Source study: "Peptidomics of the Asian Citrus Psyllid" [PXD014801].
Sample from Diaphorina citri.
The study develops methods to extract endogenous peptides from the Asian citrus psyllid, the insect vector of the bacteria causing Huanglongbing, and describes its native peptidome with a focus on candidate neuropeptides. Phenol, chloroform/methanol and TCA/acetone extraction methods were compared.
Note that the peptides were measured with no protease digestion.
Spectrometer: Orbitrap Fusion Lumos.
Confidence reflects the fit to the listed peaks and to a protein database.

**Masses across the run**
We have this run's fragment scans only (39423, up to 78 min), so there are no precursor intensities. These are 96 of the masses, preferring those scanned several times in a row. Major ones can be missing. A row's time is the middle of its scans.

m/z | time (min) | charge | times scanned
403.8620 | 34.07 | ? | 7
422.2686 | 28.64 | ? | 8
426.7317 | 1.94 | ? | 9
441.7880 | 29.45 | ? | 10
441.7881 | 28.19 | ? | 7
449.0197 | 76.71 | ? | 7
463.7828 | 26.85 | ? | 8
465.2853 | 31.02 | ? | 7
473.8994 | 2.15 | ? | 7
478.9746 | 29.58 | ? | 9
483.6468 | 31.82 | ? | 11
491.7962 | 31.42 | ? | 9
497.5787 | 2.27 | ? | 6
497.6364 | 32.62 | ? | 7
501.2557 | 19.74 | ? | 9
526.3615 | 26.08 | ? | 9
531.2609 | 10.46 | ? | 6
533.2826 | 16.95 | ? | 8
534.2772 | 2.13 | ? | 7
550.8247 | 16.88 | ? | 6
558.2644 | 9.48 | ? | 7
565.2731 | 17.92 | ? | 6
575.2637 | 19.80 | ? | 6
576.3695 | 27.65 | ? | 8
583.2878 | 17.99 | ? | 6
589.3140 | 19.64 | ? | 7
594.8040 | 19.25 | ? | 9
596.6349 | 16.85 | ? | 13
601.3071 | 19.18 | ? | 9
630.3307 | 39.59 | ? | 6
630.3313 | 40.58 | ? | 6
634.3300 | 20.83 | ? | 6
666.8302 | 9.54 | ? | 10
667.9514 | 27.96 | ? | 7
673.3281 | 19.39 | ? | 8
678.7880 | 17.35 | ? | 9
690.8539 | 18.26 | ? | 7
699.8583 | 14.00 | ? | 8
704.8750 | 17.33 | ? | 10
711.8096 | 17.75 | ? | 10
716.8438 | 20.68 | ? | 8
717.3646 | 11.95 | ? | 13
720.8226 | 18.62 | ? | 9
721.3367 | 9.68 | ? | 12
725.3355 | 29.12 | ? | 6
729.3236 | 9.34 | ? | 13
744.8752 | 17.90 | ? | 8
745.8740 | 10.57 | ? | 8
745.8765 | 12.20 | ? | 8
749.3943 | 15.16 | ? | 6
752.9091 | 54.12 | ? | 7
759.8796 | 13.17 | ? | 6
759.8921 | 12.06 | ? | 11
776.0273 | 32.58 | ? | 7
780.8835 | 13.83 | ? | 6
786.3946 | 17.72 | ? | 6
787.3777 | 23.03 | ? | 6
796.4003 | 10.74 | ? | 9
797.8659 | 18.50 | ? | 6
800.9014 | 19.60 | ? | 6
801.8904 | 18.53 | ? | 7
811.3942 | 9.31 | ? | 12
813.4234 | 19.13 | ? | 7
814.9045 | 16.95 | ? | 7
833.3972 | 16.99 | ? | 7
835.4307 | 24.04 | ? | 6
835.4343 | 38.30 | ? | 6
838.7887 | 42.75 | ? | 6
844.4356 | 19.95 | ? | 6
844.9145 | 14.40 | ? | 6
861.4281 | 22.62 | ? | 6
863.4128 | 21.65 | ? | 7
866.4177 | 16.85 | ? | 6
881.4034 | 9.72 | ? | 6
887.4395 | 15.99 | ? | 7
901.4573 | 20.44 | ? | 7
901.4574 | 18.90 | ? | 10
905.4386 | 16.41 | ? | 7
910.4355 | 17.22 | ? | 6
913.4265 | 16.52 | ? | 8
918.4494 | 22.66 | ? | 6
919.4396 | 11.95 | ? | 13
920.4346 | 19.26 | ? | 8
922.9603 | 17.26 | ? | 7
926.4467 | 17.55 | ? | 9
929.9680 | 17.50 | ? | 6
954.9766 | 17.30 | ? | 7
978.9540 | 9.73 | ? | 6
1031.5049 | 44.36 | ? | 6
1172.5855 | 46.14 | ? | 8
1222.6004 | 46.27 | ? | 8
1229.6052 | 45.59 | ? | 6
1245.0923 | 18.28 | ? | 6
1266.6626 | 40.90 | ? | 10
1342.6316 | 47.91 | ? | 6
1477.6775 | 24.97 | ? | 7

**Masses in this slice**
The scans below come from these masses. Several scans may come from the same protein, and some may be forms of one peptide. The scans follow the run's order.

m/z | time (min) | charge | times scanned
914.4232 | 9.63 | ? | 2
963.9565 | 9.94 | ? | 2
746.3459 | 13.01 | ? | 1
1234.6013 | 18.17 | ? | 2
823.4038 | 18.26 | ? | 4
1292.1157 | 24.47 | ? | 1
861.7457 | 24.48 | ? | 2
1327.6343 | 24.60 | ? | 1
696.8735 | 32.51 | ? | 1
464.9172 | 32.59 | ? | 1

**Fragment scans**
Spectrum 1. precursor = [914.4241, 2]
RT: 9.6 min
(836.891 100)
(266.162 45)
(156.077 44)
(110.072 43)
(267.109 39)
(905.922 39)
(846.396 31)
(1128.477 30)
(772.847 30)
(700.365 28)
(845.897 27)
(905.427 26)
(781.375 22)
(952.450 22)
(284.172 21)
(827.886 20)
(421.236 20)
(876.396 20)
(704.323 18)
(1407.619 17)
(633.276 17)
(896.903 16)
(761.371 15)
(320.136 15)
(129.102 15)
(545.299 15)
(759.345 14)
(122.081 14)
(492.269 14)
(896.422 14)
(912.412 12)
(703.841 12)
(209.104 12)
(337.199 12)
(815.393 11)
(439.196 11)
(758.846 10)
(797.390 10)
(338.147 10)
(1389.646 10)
Likeliest peptide: HEATGHKDHDHAAHKH
How sure: 99%
Protein: Uncharacterized protein LOC108253232 (LOC108253232, A0A3Q0JB07)
Interpreted peaks:
(836.891 100) b15^2
(266.162 45) y2-H2O
(156.077 44) y1
(110.072 43) imm(H)
(267.109 39) b2
(905.922 39) precursor-H2O^2+i
(846.396 31) y15^2+i
(1128.477 30) b10
(772.847 30) b14^2
(700.365 28) y6
(845.897 27) y15^2
(905.427 26) precursor-H2O^2
(781.375 22) y14^2
(952.450 22) y8
(284.172 21) y2
(827.886 20) b15-H2O^2
(421.236 20) y3
(876.396 20) b8
(704.323 18) n/a
(1407.619 17) b13
(633.276 17) b6
(896.903 16) n/a
(761.371 15) b7
(320.136 15) b3-H2O
(129.102 15) n/a
(545.299 15) n/a
(759.345 14) n/a
(122.081 14) n/a
(492.269 14) y4
(896.422 14) n/a
(912.412 12) n/a
(703.841 12) n/a
(209.104 12) int HA
(337.199 12) int AHK
(815.393 11) y7
(439.196 11) b4
(758.846 10) n/a
(797.390 10) y7-H2O
(338.147 10) b3
(1389.646 10) y12

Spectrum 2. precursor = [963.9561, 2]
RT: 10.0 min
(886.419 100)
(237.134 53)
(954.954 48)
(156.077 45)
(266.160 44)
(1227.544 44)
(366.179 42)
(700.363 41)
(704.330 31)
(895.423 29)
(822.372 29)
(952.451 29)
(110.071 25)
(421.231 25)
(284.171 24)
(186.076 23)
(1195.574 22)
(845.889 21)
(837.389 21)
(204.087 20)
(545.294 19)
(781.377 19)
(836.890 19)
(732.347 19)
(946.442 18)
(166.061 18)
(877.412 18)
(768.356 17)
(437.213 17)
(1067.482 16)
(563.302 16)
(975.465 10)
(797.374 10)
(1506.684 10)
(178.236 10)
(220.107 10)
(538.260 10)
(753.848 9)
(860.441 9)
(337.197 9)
Relative to scan 1, the neutral mass is about 99.06 Da heavier. Shared peaks include scan 1's y1, y2, y3, y6, y8, y14^2 and y15^2. Shifted by that mass: scan 1's b2 to 366.179 (b3 here), b3 to 437.213 (b4 here), b4 to 538.260 (b5 here), b6 to 732.347 (b7 here), b7 to 860.441 (b8 here).
Likeliest peptide: VHEATGHKDHDHAAHKH
How sure: 99%
Protein: Uncharacterized protein LOC108253232 (LOC108253232, A0A3Q0JB07)
Interpreted peaks:
(886.419 100) b16^2
(237.134 53) b2
(954.954 48) precursor-H2O^2
(156.077 45) y1
(266.160 44) y2-H2O
(1227.544 44) b11
(366.179 42) b3
(700.363 41) y6
(704.330 31) n/a
(895.423 29) n/a
(822.372 29) b15^2
(952.451 29) y8
(110.071 25) imm(H)
(421.231 25) y3
(284.171 24) y2
(186.076 23) n/a
(1195.574 22) y10
(845.889 21) y15^2
(837.389 21) y15-NH3^2
(204.087 20) n/a
(545.294 19) n/a
(781.377 19) y14^2
(836.890 19) y15-H2O^2
(732.347 19) b7
(946.442 18) n/a
(166.061 18) n/a
(877.412 18) b16-H2O^2
(768.356 17) n/a
(437.213 17) b4
(1067.482 16) y9
(563.302 16) y5
(975.465 10) b9
(797.374 10) y7-H2O
(1506.684 10) b14
(178.236 10) n/a
(220.107 10) n/a
(538.260 10) b5
(753.848 9) b14^2
(860.441 9) b8
(337.197 9) int AHK

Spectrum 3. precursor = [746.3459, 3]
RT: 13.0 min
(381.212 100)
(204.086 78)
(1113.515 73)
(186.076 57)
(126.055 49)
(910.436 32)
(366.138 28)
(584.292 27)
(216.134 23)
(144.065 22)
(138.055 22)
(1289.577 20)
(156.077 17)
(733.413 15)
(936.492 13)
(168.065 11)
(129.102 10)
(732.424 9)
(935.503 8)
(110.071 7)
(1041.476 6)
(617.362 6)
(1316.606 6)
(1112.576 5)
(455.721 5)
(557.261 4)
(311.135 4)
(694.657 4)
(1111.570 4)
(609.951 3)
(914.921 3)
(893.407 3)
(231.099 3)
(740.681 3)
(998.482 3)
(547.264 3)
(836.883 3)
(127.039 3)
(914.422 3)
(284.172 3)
Compared with scan 2, this peptide measures about 310.12 Da heavier. The peaks in common include that scan's y1 and y2. Shifted by that mass, divided by the ion's charge: scan 2's b2 to 547.264 (b5 here), b16^2 to 1041.476 (b19^2 here).
Likeliest peptide: (-17.03)-QQAVHEATGHKDHDHAAHKH
How sure: 90%
Protein: Uncharacterized protein LOC108253232 (LOC108253232, A0A3Q0JB07)
Interpreted peaks:
(381.212 100) n/a
(204.086 78) n/a
(1113.515 73) n/a
(186.076 57) n/a
(126.055 49) n/a
(910.436 32) n/a
(366.138 28) n/a
(584.292 27) n/a
(216.134 23) n/a
(144.065 22) n/a
(138.055 22) n/a
(1289.577 20) n/a
(156.077 17) y1
(733.413 15) n/a
(936.492 13) n/a
(168.065 11) n/a
(129.102 10) n/a
(732.424 9) n/a
(935.503 8) n/a
(110.071 7) imm(H)
(1041.476 6) b19^2
(617.362 6) n/a
(1316.606 6) n/a
(1112.576 5) n/a
(455.721 5) n/a
(557.261 4) n/a
(311.135 4) b3
(694.657 4) n/a
(1111.570 4) n/a
(609.951 3) n/a
(914.921 3) y16^2+i
(893.407 3) n/a
(231.099 3) n/a
(740.681 3) precursor-NH3^3
(998.482 3) n/a
(547.264 3) b5
(836.883 3) y15-H2O^2
(127.039 3) n/a
(914.422 3) y16^2
(284.172 3) y2

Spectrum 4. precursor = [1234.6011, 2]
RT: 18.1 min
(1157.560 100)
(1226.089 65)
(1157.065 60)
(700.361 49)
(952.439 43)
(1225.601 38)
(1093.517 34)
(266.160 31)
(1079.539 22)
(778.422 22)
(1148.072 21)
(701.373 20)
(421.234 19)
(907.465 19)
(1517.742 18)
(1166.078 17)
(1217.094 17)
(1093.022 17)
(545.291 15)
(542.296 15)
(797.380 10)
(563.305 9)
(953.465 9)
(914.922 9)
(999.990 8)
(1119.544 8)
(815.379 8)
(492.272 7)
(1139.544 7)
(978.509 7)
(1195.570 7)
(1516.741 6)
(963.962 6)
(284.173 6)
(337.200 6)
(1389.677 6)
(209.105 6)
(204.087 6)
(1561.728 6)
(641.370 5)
Relative to scan 2, this peptide measures about 541.29 Da heavier. The peaks in common include scan 2's y2, y3, y5, y6, y8 and y10. Shifted by that mass: scan 2's b2 to 778.422 (b7 here), b3 to 907.465 (b8 here), b4 to 978.509 (b9 here), b5 to 1079.539 (b10 here), b9 to 1516.741 (b14 here).
Likeliest peptide: TLQQAVHEATGHKDHDHAAHKH
How sure: 99%
Protein: Uncharacterized protein LOC108253232 (LOC108253232, A0A3Q0JB07)
Interpreted peaks:
(1157.560 100) b21^2+i
(1226.089 65) precursor-NH3^2
(1157.065 60) b21^2
(700.361 49) y6
(952.439 43) y8
(1225.601 38) precursor-H2O^2
(1093.517 34) b20^2+i
(266.160 31) y2-H2O
(1079.539 22) b10
(778.422 22) b7
(1148.072 21) b21-H2O^2
(701.373 20) b13^2
(421.234 19) y3
(907.465 19) b8
(1517.742 18) n/a
(1166.078 17) n/a
(1217.094 17) n/a
(1093.022 17) b20^2
(545.291 15) n/a
(542.296 15) b5
(797.380 10) y7-H2O
(563.305 9) y5
(953.465 9) b17^2
(914.922 9) n/a
(999.990 8) n/a
(1119.544 8) b11-NH3
(815.379 8) y7
(492.272 7) y4
(1139.544 7) n/a
(978.509 7) b9
(1195.570 7) y10
(1516.741 6) b14
(963.962 6) y17^2
(284.173 6) y2
(337.200 6) int AHK
(1389.677 6) y12
(209.105 6) int HA
(204.087 6) n/a
(1561.728 6) y14
(641.370 5) b6

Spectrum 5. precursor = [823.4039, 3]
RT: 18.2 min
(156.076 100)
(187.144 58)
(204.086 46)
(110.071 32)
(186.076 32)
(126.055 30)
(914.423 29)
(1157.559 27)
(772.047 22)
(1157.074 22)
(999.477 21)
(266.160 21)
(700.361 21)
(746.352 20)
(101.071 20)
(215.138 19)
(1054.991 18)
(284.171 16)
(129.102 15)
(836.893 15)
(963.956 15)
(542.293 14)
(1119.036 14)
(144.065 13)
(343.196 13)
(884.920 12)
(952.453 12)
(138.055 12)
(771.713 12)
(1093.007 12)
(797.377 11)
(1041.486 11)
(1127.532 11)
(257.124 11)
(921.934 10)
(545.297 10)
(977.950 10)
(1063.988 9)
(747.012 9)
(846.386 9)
The same neutral mass as scan 4, at another charge and at about the same time. The peaks in common include scan 4's b5, b20^2, b21^2, y2, y6, y8 and y17^2.
Likeliest peptide: TLQQAVHEATGHKDHDHAAHKH
How sure: 90%
Protein: Uncharacterized protein LOC108253232 (LOC108253232, A0A3Q0JB07)
Interpreted peaks:
(156.076 100) y1
(187.144 58) a2
(204.086 46) n/a
(110.071 32) imm(H)
(186.076 32) n/a
(126.055 30) n/a
(914.423 29) y16^2
(1157.559 27) n/a
(772.047 22) n/a
(1157.074 22) b21^2
(999.477 21) y18^2
(266.160 21) y2-H2O
(700.361 21) y6
(746.352 20) n/a
(101.071 20) imm(Q)
(215.138 19) b2
(1054.991 18) y19-NH3^2
(284.171 16) y2
(129.102 15) n/a
(836.893 15) y15-H2O^2
(963.956 15) y17^2
(542.293 14) b5
(1119.036 14) n/a
(144.065 13) n/a
(343.196 13) b3
(884.920 12) b16^2
(952.453 12) y8
(138.055 12) n/a
(771.713 12) n/a
(1093.007 12) b20^2
(797.377 11) y7-H2O
(1041.486 11) n/a
(1127.532 11) y20^2
(257.124 11) int QQ
(921.934 10) n/a
(545.297 10) n/a
(977.950 10) n/a
(1063.988 9) n/a
(747.012 9) n/a
(846.386 9) n/a

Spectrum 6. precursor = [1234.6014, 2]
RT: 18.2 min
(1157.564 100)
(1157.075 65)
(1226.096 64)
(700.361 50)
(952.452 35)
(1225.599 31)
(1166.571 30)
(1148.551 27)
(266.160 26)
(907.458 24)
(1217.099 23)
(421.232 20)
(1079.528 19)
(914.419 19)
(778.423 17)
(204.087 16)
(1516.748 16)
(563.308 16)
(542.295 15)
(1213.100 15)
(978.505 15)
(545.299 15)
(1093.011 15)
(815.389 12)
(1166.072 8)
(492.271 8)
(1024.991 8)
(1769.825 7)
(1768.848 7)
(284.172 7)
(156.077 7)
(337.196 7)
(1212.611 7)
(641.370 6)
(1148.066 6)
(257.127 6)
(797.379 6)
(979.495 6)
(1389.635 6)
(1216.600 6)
Same precursor as scan 4 and at about the same time. Recurring here: that scan's b21^2, y2, y3, y4, y5, y6, y7 and y8.
Likeliest peptide: TLQQAVHEATGHKDHDHAAHKH
How sure: 99%
Protein: Uncharacterized protein LOC108253232 (LOC108253232, A0A3Q0JB07)
Interpreted peaks:
(1157.564 100) n/a
(1157.075 65) b21^2
(1226.096 64) precursor-NH3^2
(700.361 50) y6
(952.452 35) y8
(1225.599 31) precursor-H2O^2
(1166.571 30) n/a
(1148.551 27) b21-NH3^2
(266.160 26) y2-H2O
(907.458 24) b8
(1217.099 23) n/a
(421.232 20) y3
(1079.528 19) b10
(914.419 19) y16^2
(778.423 17) b7
(204.087 16) n/a
(1516.748 16) b14
(563.308 16) y5
(542.295 15) b5
(1213.100 15) n/a
(978.505 15) b9
(545.299 15) n/a
(1093.011 15) b20^2
(815.389 12) y7
(1166.072 8) n/a
(492.271 8) y4
(1024.991 8) n/a
(1769.825 7) n/a
(1768.848 7) b16
(284.172 7) y2
(156.077 7) y1
(337.196 7) n/a
(1212.611 7) n/a
(641.370 6) b6
(1148.066 6) b21-H2O^2
(257.127 6) int QQ
(797.379 6) y7-H2O
(979.495 6) n/a
(1389.635 6) y12
(1216.600 6) n/a

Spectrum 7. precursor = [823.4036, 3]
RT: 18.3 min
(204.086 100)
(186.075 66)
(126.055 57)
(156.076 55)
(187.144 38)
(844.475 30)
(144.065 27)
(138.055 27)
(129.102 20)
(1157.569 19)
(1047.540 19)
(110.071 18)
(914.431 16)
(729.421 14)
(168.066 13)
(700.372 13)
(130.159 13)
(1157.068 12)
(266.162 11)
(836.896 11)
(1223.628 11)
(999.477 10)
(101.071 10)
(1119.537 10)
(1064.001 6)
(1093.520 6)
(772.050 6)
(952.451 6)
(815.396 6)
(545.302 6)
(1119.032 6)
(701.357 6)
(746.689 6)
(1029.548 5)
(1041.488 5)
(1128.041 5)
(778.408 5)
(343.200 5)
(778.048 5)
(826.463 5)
Same neutral mass as scan 6, at another charge and at about the same time. Recurring here: that scan's b7, b21^2, y1, y6, y7, y8 and y16^2.
Likeliest peptide: TLQQAVHEATGHKDHDHAAHKH
How sure: 90%
Protein: Uncharacterized protein LOC108253232 (LOC108253232, A0A3Q0JB07)
Interpreted peaks:
(204.086 100) n/a
(186.075 66) n/a
(126.055 57) n/a
(156.076 55) y1
(187.144 38) a2
(844.475 30) n/a
(144.065 27) n/a
(138.055 27) n/a
(129.102 20) n/a
(1157.569 19) b21^2+i
(1047.540 19) n/a
(110.071 18) imm(H)
(914.431 16) y16^2
(729.421 14) n/a
(168.066 13) n/a
(700.372 13) y6
(130.159 13) n/a
(1157.068 12) b21^2
(266.162 11) y2-H2O
(836.896 11) y15-H2O^2
(1223.628 11) n/a
(999.477 10) y18^2
(101.071 10) imm(Q)
(1119.537 10) b11-NH3
(1064.001 6) n/a
(1093.520 6) n/a
(772.050 6) n/a
(952.451 6) y8
(815.396 6) y7
(545.302 6) n/a
(1119.032 6) y20-NH3^2
(701.357 6) b13^2
(746.689 6) n/a
(1029.548 5) n/a
(1041.488 5) n/a
(1128.041 5) n/a
(778.408 5) b7
(343.200 5) b3
(778.048 5) n/a
(826.463 5) n/a

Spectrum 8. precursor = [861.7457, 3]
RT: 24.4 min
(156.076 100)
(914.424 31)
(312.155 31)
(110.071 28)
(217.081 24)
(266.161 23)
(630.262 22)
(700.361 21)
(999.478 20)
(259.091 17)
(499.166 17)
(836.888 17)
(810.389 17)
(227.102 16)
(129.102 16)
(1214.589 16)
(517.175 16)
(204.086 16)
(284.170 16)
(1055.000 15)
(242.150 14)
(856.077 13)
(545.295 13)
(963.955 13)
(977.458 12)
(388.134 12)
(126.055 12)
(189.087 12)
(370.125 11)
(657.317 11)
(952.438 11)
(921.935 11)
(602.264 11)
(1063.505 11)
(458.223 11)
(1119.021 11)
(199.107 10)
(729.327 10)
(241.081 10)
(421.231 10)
Compared with scan 5, the neutral mass is about 115.03 Da heavier. Recurring here: scan 5's y1, y2, y6, y8, y16^2, y17^2 and y18^2. Moved by the same mass, divided by the ion's charge: that scan's b3 to 458.223 (b4 here), b5 to 657.317 (b6 here), b21^2 to 1214.589 (b22^2 here).
Likeliest peptide: DTLQQAVHEATGHKDHDHAAHKH
How sure: 90%
Protein: Uncharacterized protein LOC108253232 (LOC108253232, A0A3Q0JB07)
Interpreted peaks:
(156.076 100) y1
(914.424 31) y16^2
(312.155 31) b3-H2O
(110.071 28) imm(H)
(217.081 24) b2
(266.161 23) y2-H2O
(630.262 22) n/a
(700.361 21) y6
(999.478 20) y18^2
(259.091 17) n/a
(499.166 17) n/a
(836.888 17) y15-H2O^2
(810.389 17) n/a
(227.102 16) n/a
(129.102 16) n/a
(1214.589 16) b22^2
(517.175 16) n/a
(204.086 16) n/a
(284.170 16) y2
(1055.000 15) y19-NH3^2
(242.150 14) int LQ
(856.077 13) precursor-NH3^3
(545.295 13) n/a
(963.955 13) y17^2
(977.458 12) n/a
(388.134 12) n/a
(126.055 12) n/a
(189.087 12) a2
(370.125 11) n/a
(657.317 11) b6
(952.438 11) y8
(921.935 11) n/a
(602.264 11) n/a
(1063.505 11) y19^2
(458.223 11) b4
(1119.021 11) y20-NH3^2
(199.107 10) n/a
(729.327 10) n/a
(241.081 10) n/a
(421.231 10) y3

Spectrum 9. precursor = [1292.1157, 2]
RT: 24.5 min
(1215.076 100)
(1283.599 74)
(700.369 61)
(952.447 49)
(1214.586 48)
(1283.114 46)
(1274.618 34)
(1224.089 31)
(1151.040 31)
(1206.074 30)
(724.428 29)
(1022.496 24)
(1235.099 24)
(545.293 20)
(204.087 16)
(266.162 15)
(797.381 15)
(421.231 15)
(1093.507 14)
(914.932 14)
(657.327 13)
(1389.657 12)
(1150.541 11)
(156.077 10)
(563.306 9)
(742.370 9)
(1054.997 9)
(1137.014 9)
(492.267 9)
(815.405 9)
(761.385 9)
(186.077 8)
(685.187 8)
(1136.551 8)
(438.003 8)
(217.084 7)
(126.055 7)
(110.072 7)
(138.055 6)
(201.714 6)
The same neutral mass as scan 8, in a different charge state and at about the same time. The peaks in common include that scan's b2, b6, b22^2, y1, y3, y6 and y8.
Likeliest peptide: DTLQQAVHEATGHKDHDHAAHKH
How sure: 99%
Protein: Uncharacterized protein LOC108253232 (LOC108253232, A0A3Q0JB07)
Interpreted peaks:
(1215.076 100) n/a
(1283.599 74) precursor-NH3^2
(700.369 61) y6
(952.447 49) y8
(1214.586 48) b22^2
(1283.114 46) precursor-H2O^2
(1274.618 34) n/a
(1224.089 31) n/a
(1151.040 31) n/a
(1206.074 30) b22-NH3^2
(724.428 29) n/a
(1022.496 24) b9
(1235.099 24) n/a
(545.293 20) n/a
(204.087 16) n/a
(266.162 15) y2-H2O
(797.381 15) y7-H2O
(421.231 15) y3
(1093.507 14) b10
(914.932 14) n/a
(657.327 13) b6
(1389.657 12) y12
(1150.541 11) b21^2
(156.077 10) y1
(563.306 9) y5
(742.370 9) n/a
(1054.997 9) y19-NH3^2
(1137.014 9) n/a
(492.267 9) y4
(815.405 9) y7
(761.385 9) n/a
(186.077 8) n/a
(685.187 8) n/a
(1136.551 8) n/a
(438.003 8) n/a
(217.084 7) b2
(126.055 7) n/a
(110.072 7) imm(H)
(138.055 6) n/a
(201.714 6) n/a

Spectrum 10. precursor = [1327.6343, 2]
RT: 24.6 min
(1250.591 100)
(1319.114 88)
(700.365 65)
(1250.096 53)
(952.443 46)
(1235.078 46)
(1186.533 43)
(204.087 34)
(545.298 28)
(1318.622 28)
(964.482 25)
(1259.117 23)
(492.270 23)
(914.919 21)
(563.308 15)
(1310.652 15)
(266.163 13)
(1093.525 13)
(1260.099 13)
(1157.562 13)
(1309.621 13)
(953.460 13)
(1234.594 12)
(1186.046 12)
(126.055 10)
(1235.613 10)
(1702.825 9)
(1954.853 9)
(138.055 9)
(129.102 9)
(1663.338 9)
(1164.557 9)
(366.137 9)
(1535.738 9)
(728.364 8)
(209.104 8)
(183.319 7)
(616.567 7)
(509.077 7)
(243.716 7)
Relative to scan 9, this peptide measures about 71.04 Da heavier. Recurring here: that scan's y4, y5, y6 and y8. Shifted by that mass, divided by the ion's charge: that scan's b6 to 728.364 (b7 here), b9 to 1093.525 (b10 here), b10 to 1164.557 (b11 here), b21^2 to 1186.046 (b22^2 here), b22^2 to 1250.096 (b23^2 here).
Likeliest peptide: ADTLQQAVHEATGHKDHDHAAHKH
How sure: 90%
Protein: Uncharacterized protein LOC108253232 (LOC108253232, A0A3Q0JB07)
Interpreted peaks:
(1250.591 100) b23^2+i
(1319.114 88) precursor-NH3^2
(700.365 65) y6
(1250.096 53) b23^2
(952.443 46) y8
(1235.078 46) n/a
(1186.533 43) n/a
(204.087 34) n/a
(545.298 28) n/a
(1318.622 28) precursor-H2O^2
(964.482 25) b9
(1259.117 23) n/a
(492.270 23) y4
(914.919 21) n/a
(563.308 15) y5
(1310.652 15) n/a
(266.163 13) y2-H2O
(1093.525 13) b10
(1260.099 13) n/a
(1157.562 13) n/a
(1309.621 13) n/a
(953.460 13) n/a
(1234.594 12) y22^2
(1186.046 12) b22^2
(126.055 10) n/a
(1235.613 10) n/a
(1702.825 9) b16
(1954.853 9) n/a
(138.055 9) n/a
(129.102 9) n/a
(1663.338 9) n/a
(1164.557 9) b11
(366.137 9) n/a
(1535.738 9) n/a
(728.364 8) b7
(209.104 8) int HA
(183.319 7) n/a
(616.567 7) n/a
(509.077 7) n/a
(243.716 7) n/a

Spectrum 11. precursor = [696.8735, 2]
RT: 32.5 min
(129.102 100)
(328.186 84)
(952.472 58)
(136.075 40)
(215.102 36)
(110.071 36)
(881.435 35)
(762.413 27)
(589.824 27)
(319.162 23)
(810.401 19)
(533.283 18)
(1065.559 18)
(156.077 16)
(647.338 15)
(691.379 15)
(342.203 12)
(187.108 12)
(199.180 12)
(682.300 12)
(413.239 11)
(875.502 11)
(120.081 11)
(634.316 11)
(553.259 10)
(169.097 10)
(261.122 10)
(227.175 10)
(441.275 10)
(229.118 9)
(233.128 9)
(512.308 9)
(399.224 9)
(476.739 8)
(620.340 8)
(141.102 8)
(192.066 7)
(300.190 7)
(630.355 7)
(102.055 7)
Likeliest peptide: VDLLAAKESFKGD
How sure: 99%
Protein: Myosin heavy chain, muscle-like (LOC103512418, A0A3Q0IZQ4)
Interpreted peaks:
(129.102 100) n/a
(328.186 84) b3
(952.472 58) y9
(136.075 40) n/a
(215.102 36) b2
(110.071 36) n/a
(881.435 35) y8
(762.413 27) n/a
(589.824 27) y11^2
(319.162 23) y3
(810.401 19) y7
(533.283 18) y10^2
(1065.559 18) y10
(156.077 16) n/a
(647.338 15) y12^2
(691.379 15) n/a
(342.203 12) int DLL
(187.108 12) a2
(199.180 12) int LL-CO
(682.300 12) y6
(413.239 11) int DLLA
(875.502 11) n/a
(120.081 11) imm(F)
(634.316 11) n/a
(553.259 10) y5
(169.097 10) n/a
(261.122 10) n/a
(227.175 10) int LL
(441.275 10) b4
(229.118 9) int DL
(233.128 9) n/a
(512.308 9) b5
(399.224 9) n/a
(476.739 8) y9^2
(620.340 8) n/a
(141.102 8) n/a
(192.066 7) n/a
(300.190 7) a3
(630.355 7) b12^2
(102.055 7) imm(E)

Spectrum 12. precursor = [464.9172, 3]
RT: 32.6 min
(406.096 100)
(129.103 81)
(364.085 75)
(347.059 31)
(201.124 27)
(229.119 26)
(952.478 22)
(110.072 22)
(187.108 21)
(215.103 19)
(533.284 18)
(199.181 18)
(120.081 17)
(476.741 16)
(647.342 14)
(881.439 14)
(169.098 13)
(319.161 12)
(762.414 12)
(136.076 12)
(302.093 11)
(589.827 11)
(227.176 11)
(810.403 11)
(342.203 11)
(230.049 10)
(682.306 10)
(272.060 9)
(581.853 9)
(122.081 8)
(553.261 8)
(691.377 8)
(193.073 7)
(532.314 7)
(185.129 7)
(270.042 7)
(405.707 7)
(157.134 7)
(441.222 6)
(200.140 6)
The same neutral mass as scan 11, at another charge and at about the same time. Shared peaks include that scan's y6, y7, y8, y9, y9^2, y10^2, y11^2 and y12^2.
Likeliest peptide: VDLLAAKESFKGD
How sure: 99%
Protein: Myosin heavy chain, muscle-like (LOC103512418, A0A3Q0IZQ4)
Interpreted peaks:
(406.096 100) n/a
(129.103 81) n/a
(364.085 75) n/a
(347.059 31) n/a
(201.124 27) n/a
(229.119 26) n/a
(952.478 22) y9
(110.072 22) n/a
(187.108 21) a2
(215.103 19) b2
(533.284 18) y10^2
(199.181 18) n/a
(120.081 17) imm(F)
(476.741 16) y9^2
(647.342 14) y12^2
(881.439 14) y8
(169.098 13) n/a
(319.161 12) y3
(762.414 12) n/a
(136.076 12) n/a
(302.093 11) n/a
(589.827 11) y11^2
(227.176 11) n/a
(810.403 11) y7
(342.203 11) int DLL
(230.049 10) n/a
(682.306 10) y6
(272.060 9) n/a
(581.853 9) n/a
(122.081 8) n/a
(553.261 8) y5
(691.377 8) n/a
(193.073 7) n/a
(532.314 7) n/a
(185.129 7) n/a
(270.042 7) n/a
(405.707 7) y7^2
(157.134 7) n/a
(441.222 6) y8^2
(200.140 6) n/a

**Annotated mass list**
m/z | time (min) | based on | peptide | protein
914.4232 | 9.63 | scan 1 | HEATGHKDHDHAAHKH | Uncharacterized protein LOC108253232 (A0A3Q0JB07)
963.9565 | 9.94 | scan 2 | VHEATGHKDHDHAAHKH | Uncharacterized protein LOC108253232 (A0A3Q0JB07)
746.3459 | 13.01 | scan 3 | (-17.03)-QQAVHEATGHKDHDHAAHKH | Uncharacterized protein LOC108253232 (A0A3Q0JB07)
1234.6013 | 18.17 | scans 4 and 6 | TLQQAVHEATGHKDHDHAAHKH | Uncharacterized protein LOC108253232 (A0A3Q0JB07)
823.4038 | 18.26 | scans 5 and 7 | TLQQAVHEATGHKDHDHAAHKH | Uncharacterized protein LOC108253232 (A0A3Q0JB07)
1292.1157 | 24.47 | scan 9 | DTLQQAVHEATGHKDHDHAAHKH | Uncharacterized protein LOC108253232 (A0A3Q0JB07)
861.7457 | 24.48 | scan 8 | DTLQQAVHEATGHKDHDHAAHKH | Uncharacterized protein LOC108253232 (A0A3Q0JB07)
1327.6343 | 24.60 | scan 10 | ADTLQQAVHEATGHKDHDHAAHKH | Uncharacterized protein LOC108253232 (A0A3Q0JB07)
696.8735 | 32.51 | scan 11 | VDLLAAKESFKGD | Myosin heavy chain, muscle-like (A0A3Q0IZQ4)
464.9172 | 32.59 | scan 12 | VDLLAAKESFKGD | Myosin heavy chain, muscle-like (A0A3Q0IZQ4)

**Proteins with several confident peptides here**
- Scans 1, 2, 3, 4, 5, 6, 7, 8, 9 and 10: 6 peptides of Uncharacterized protein LOC108253232 (LOC108253232, A0A3Q0JB07). These scans cover residues 182-205 of its 205 residues.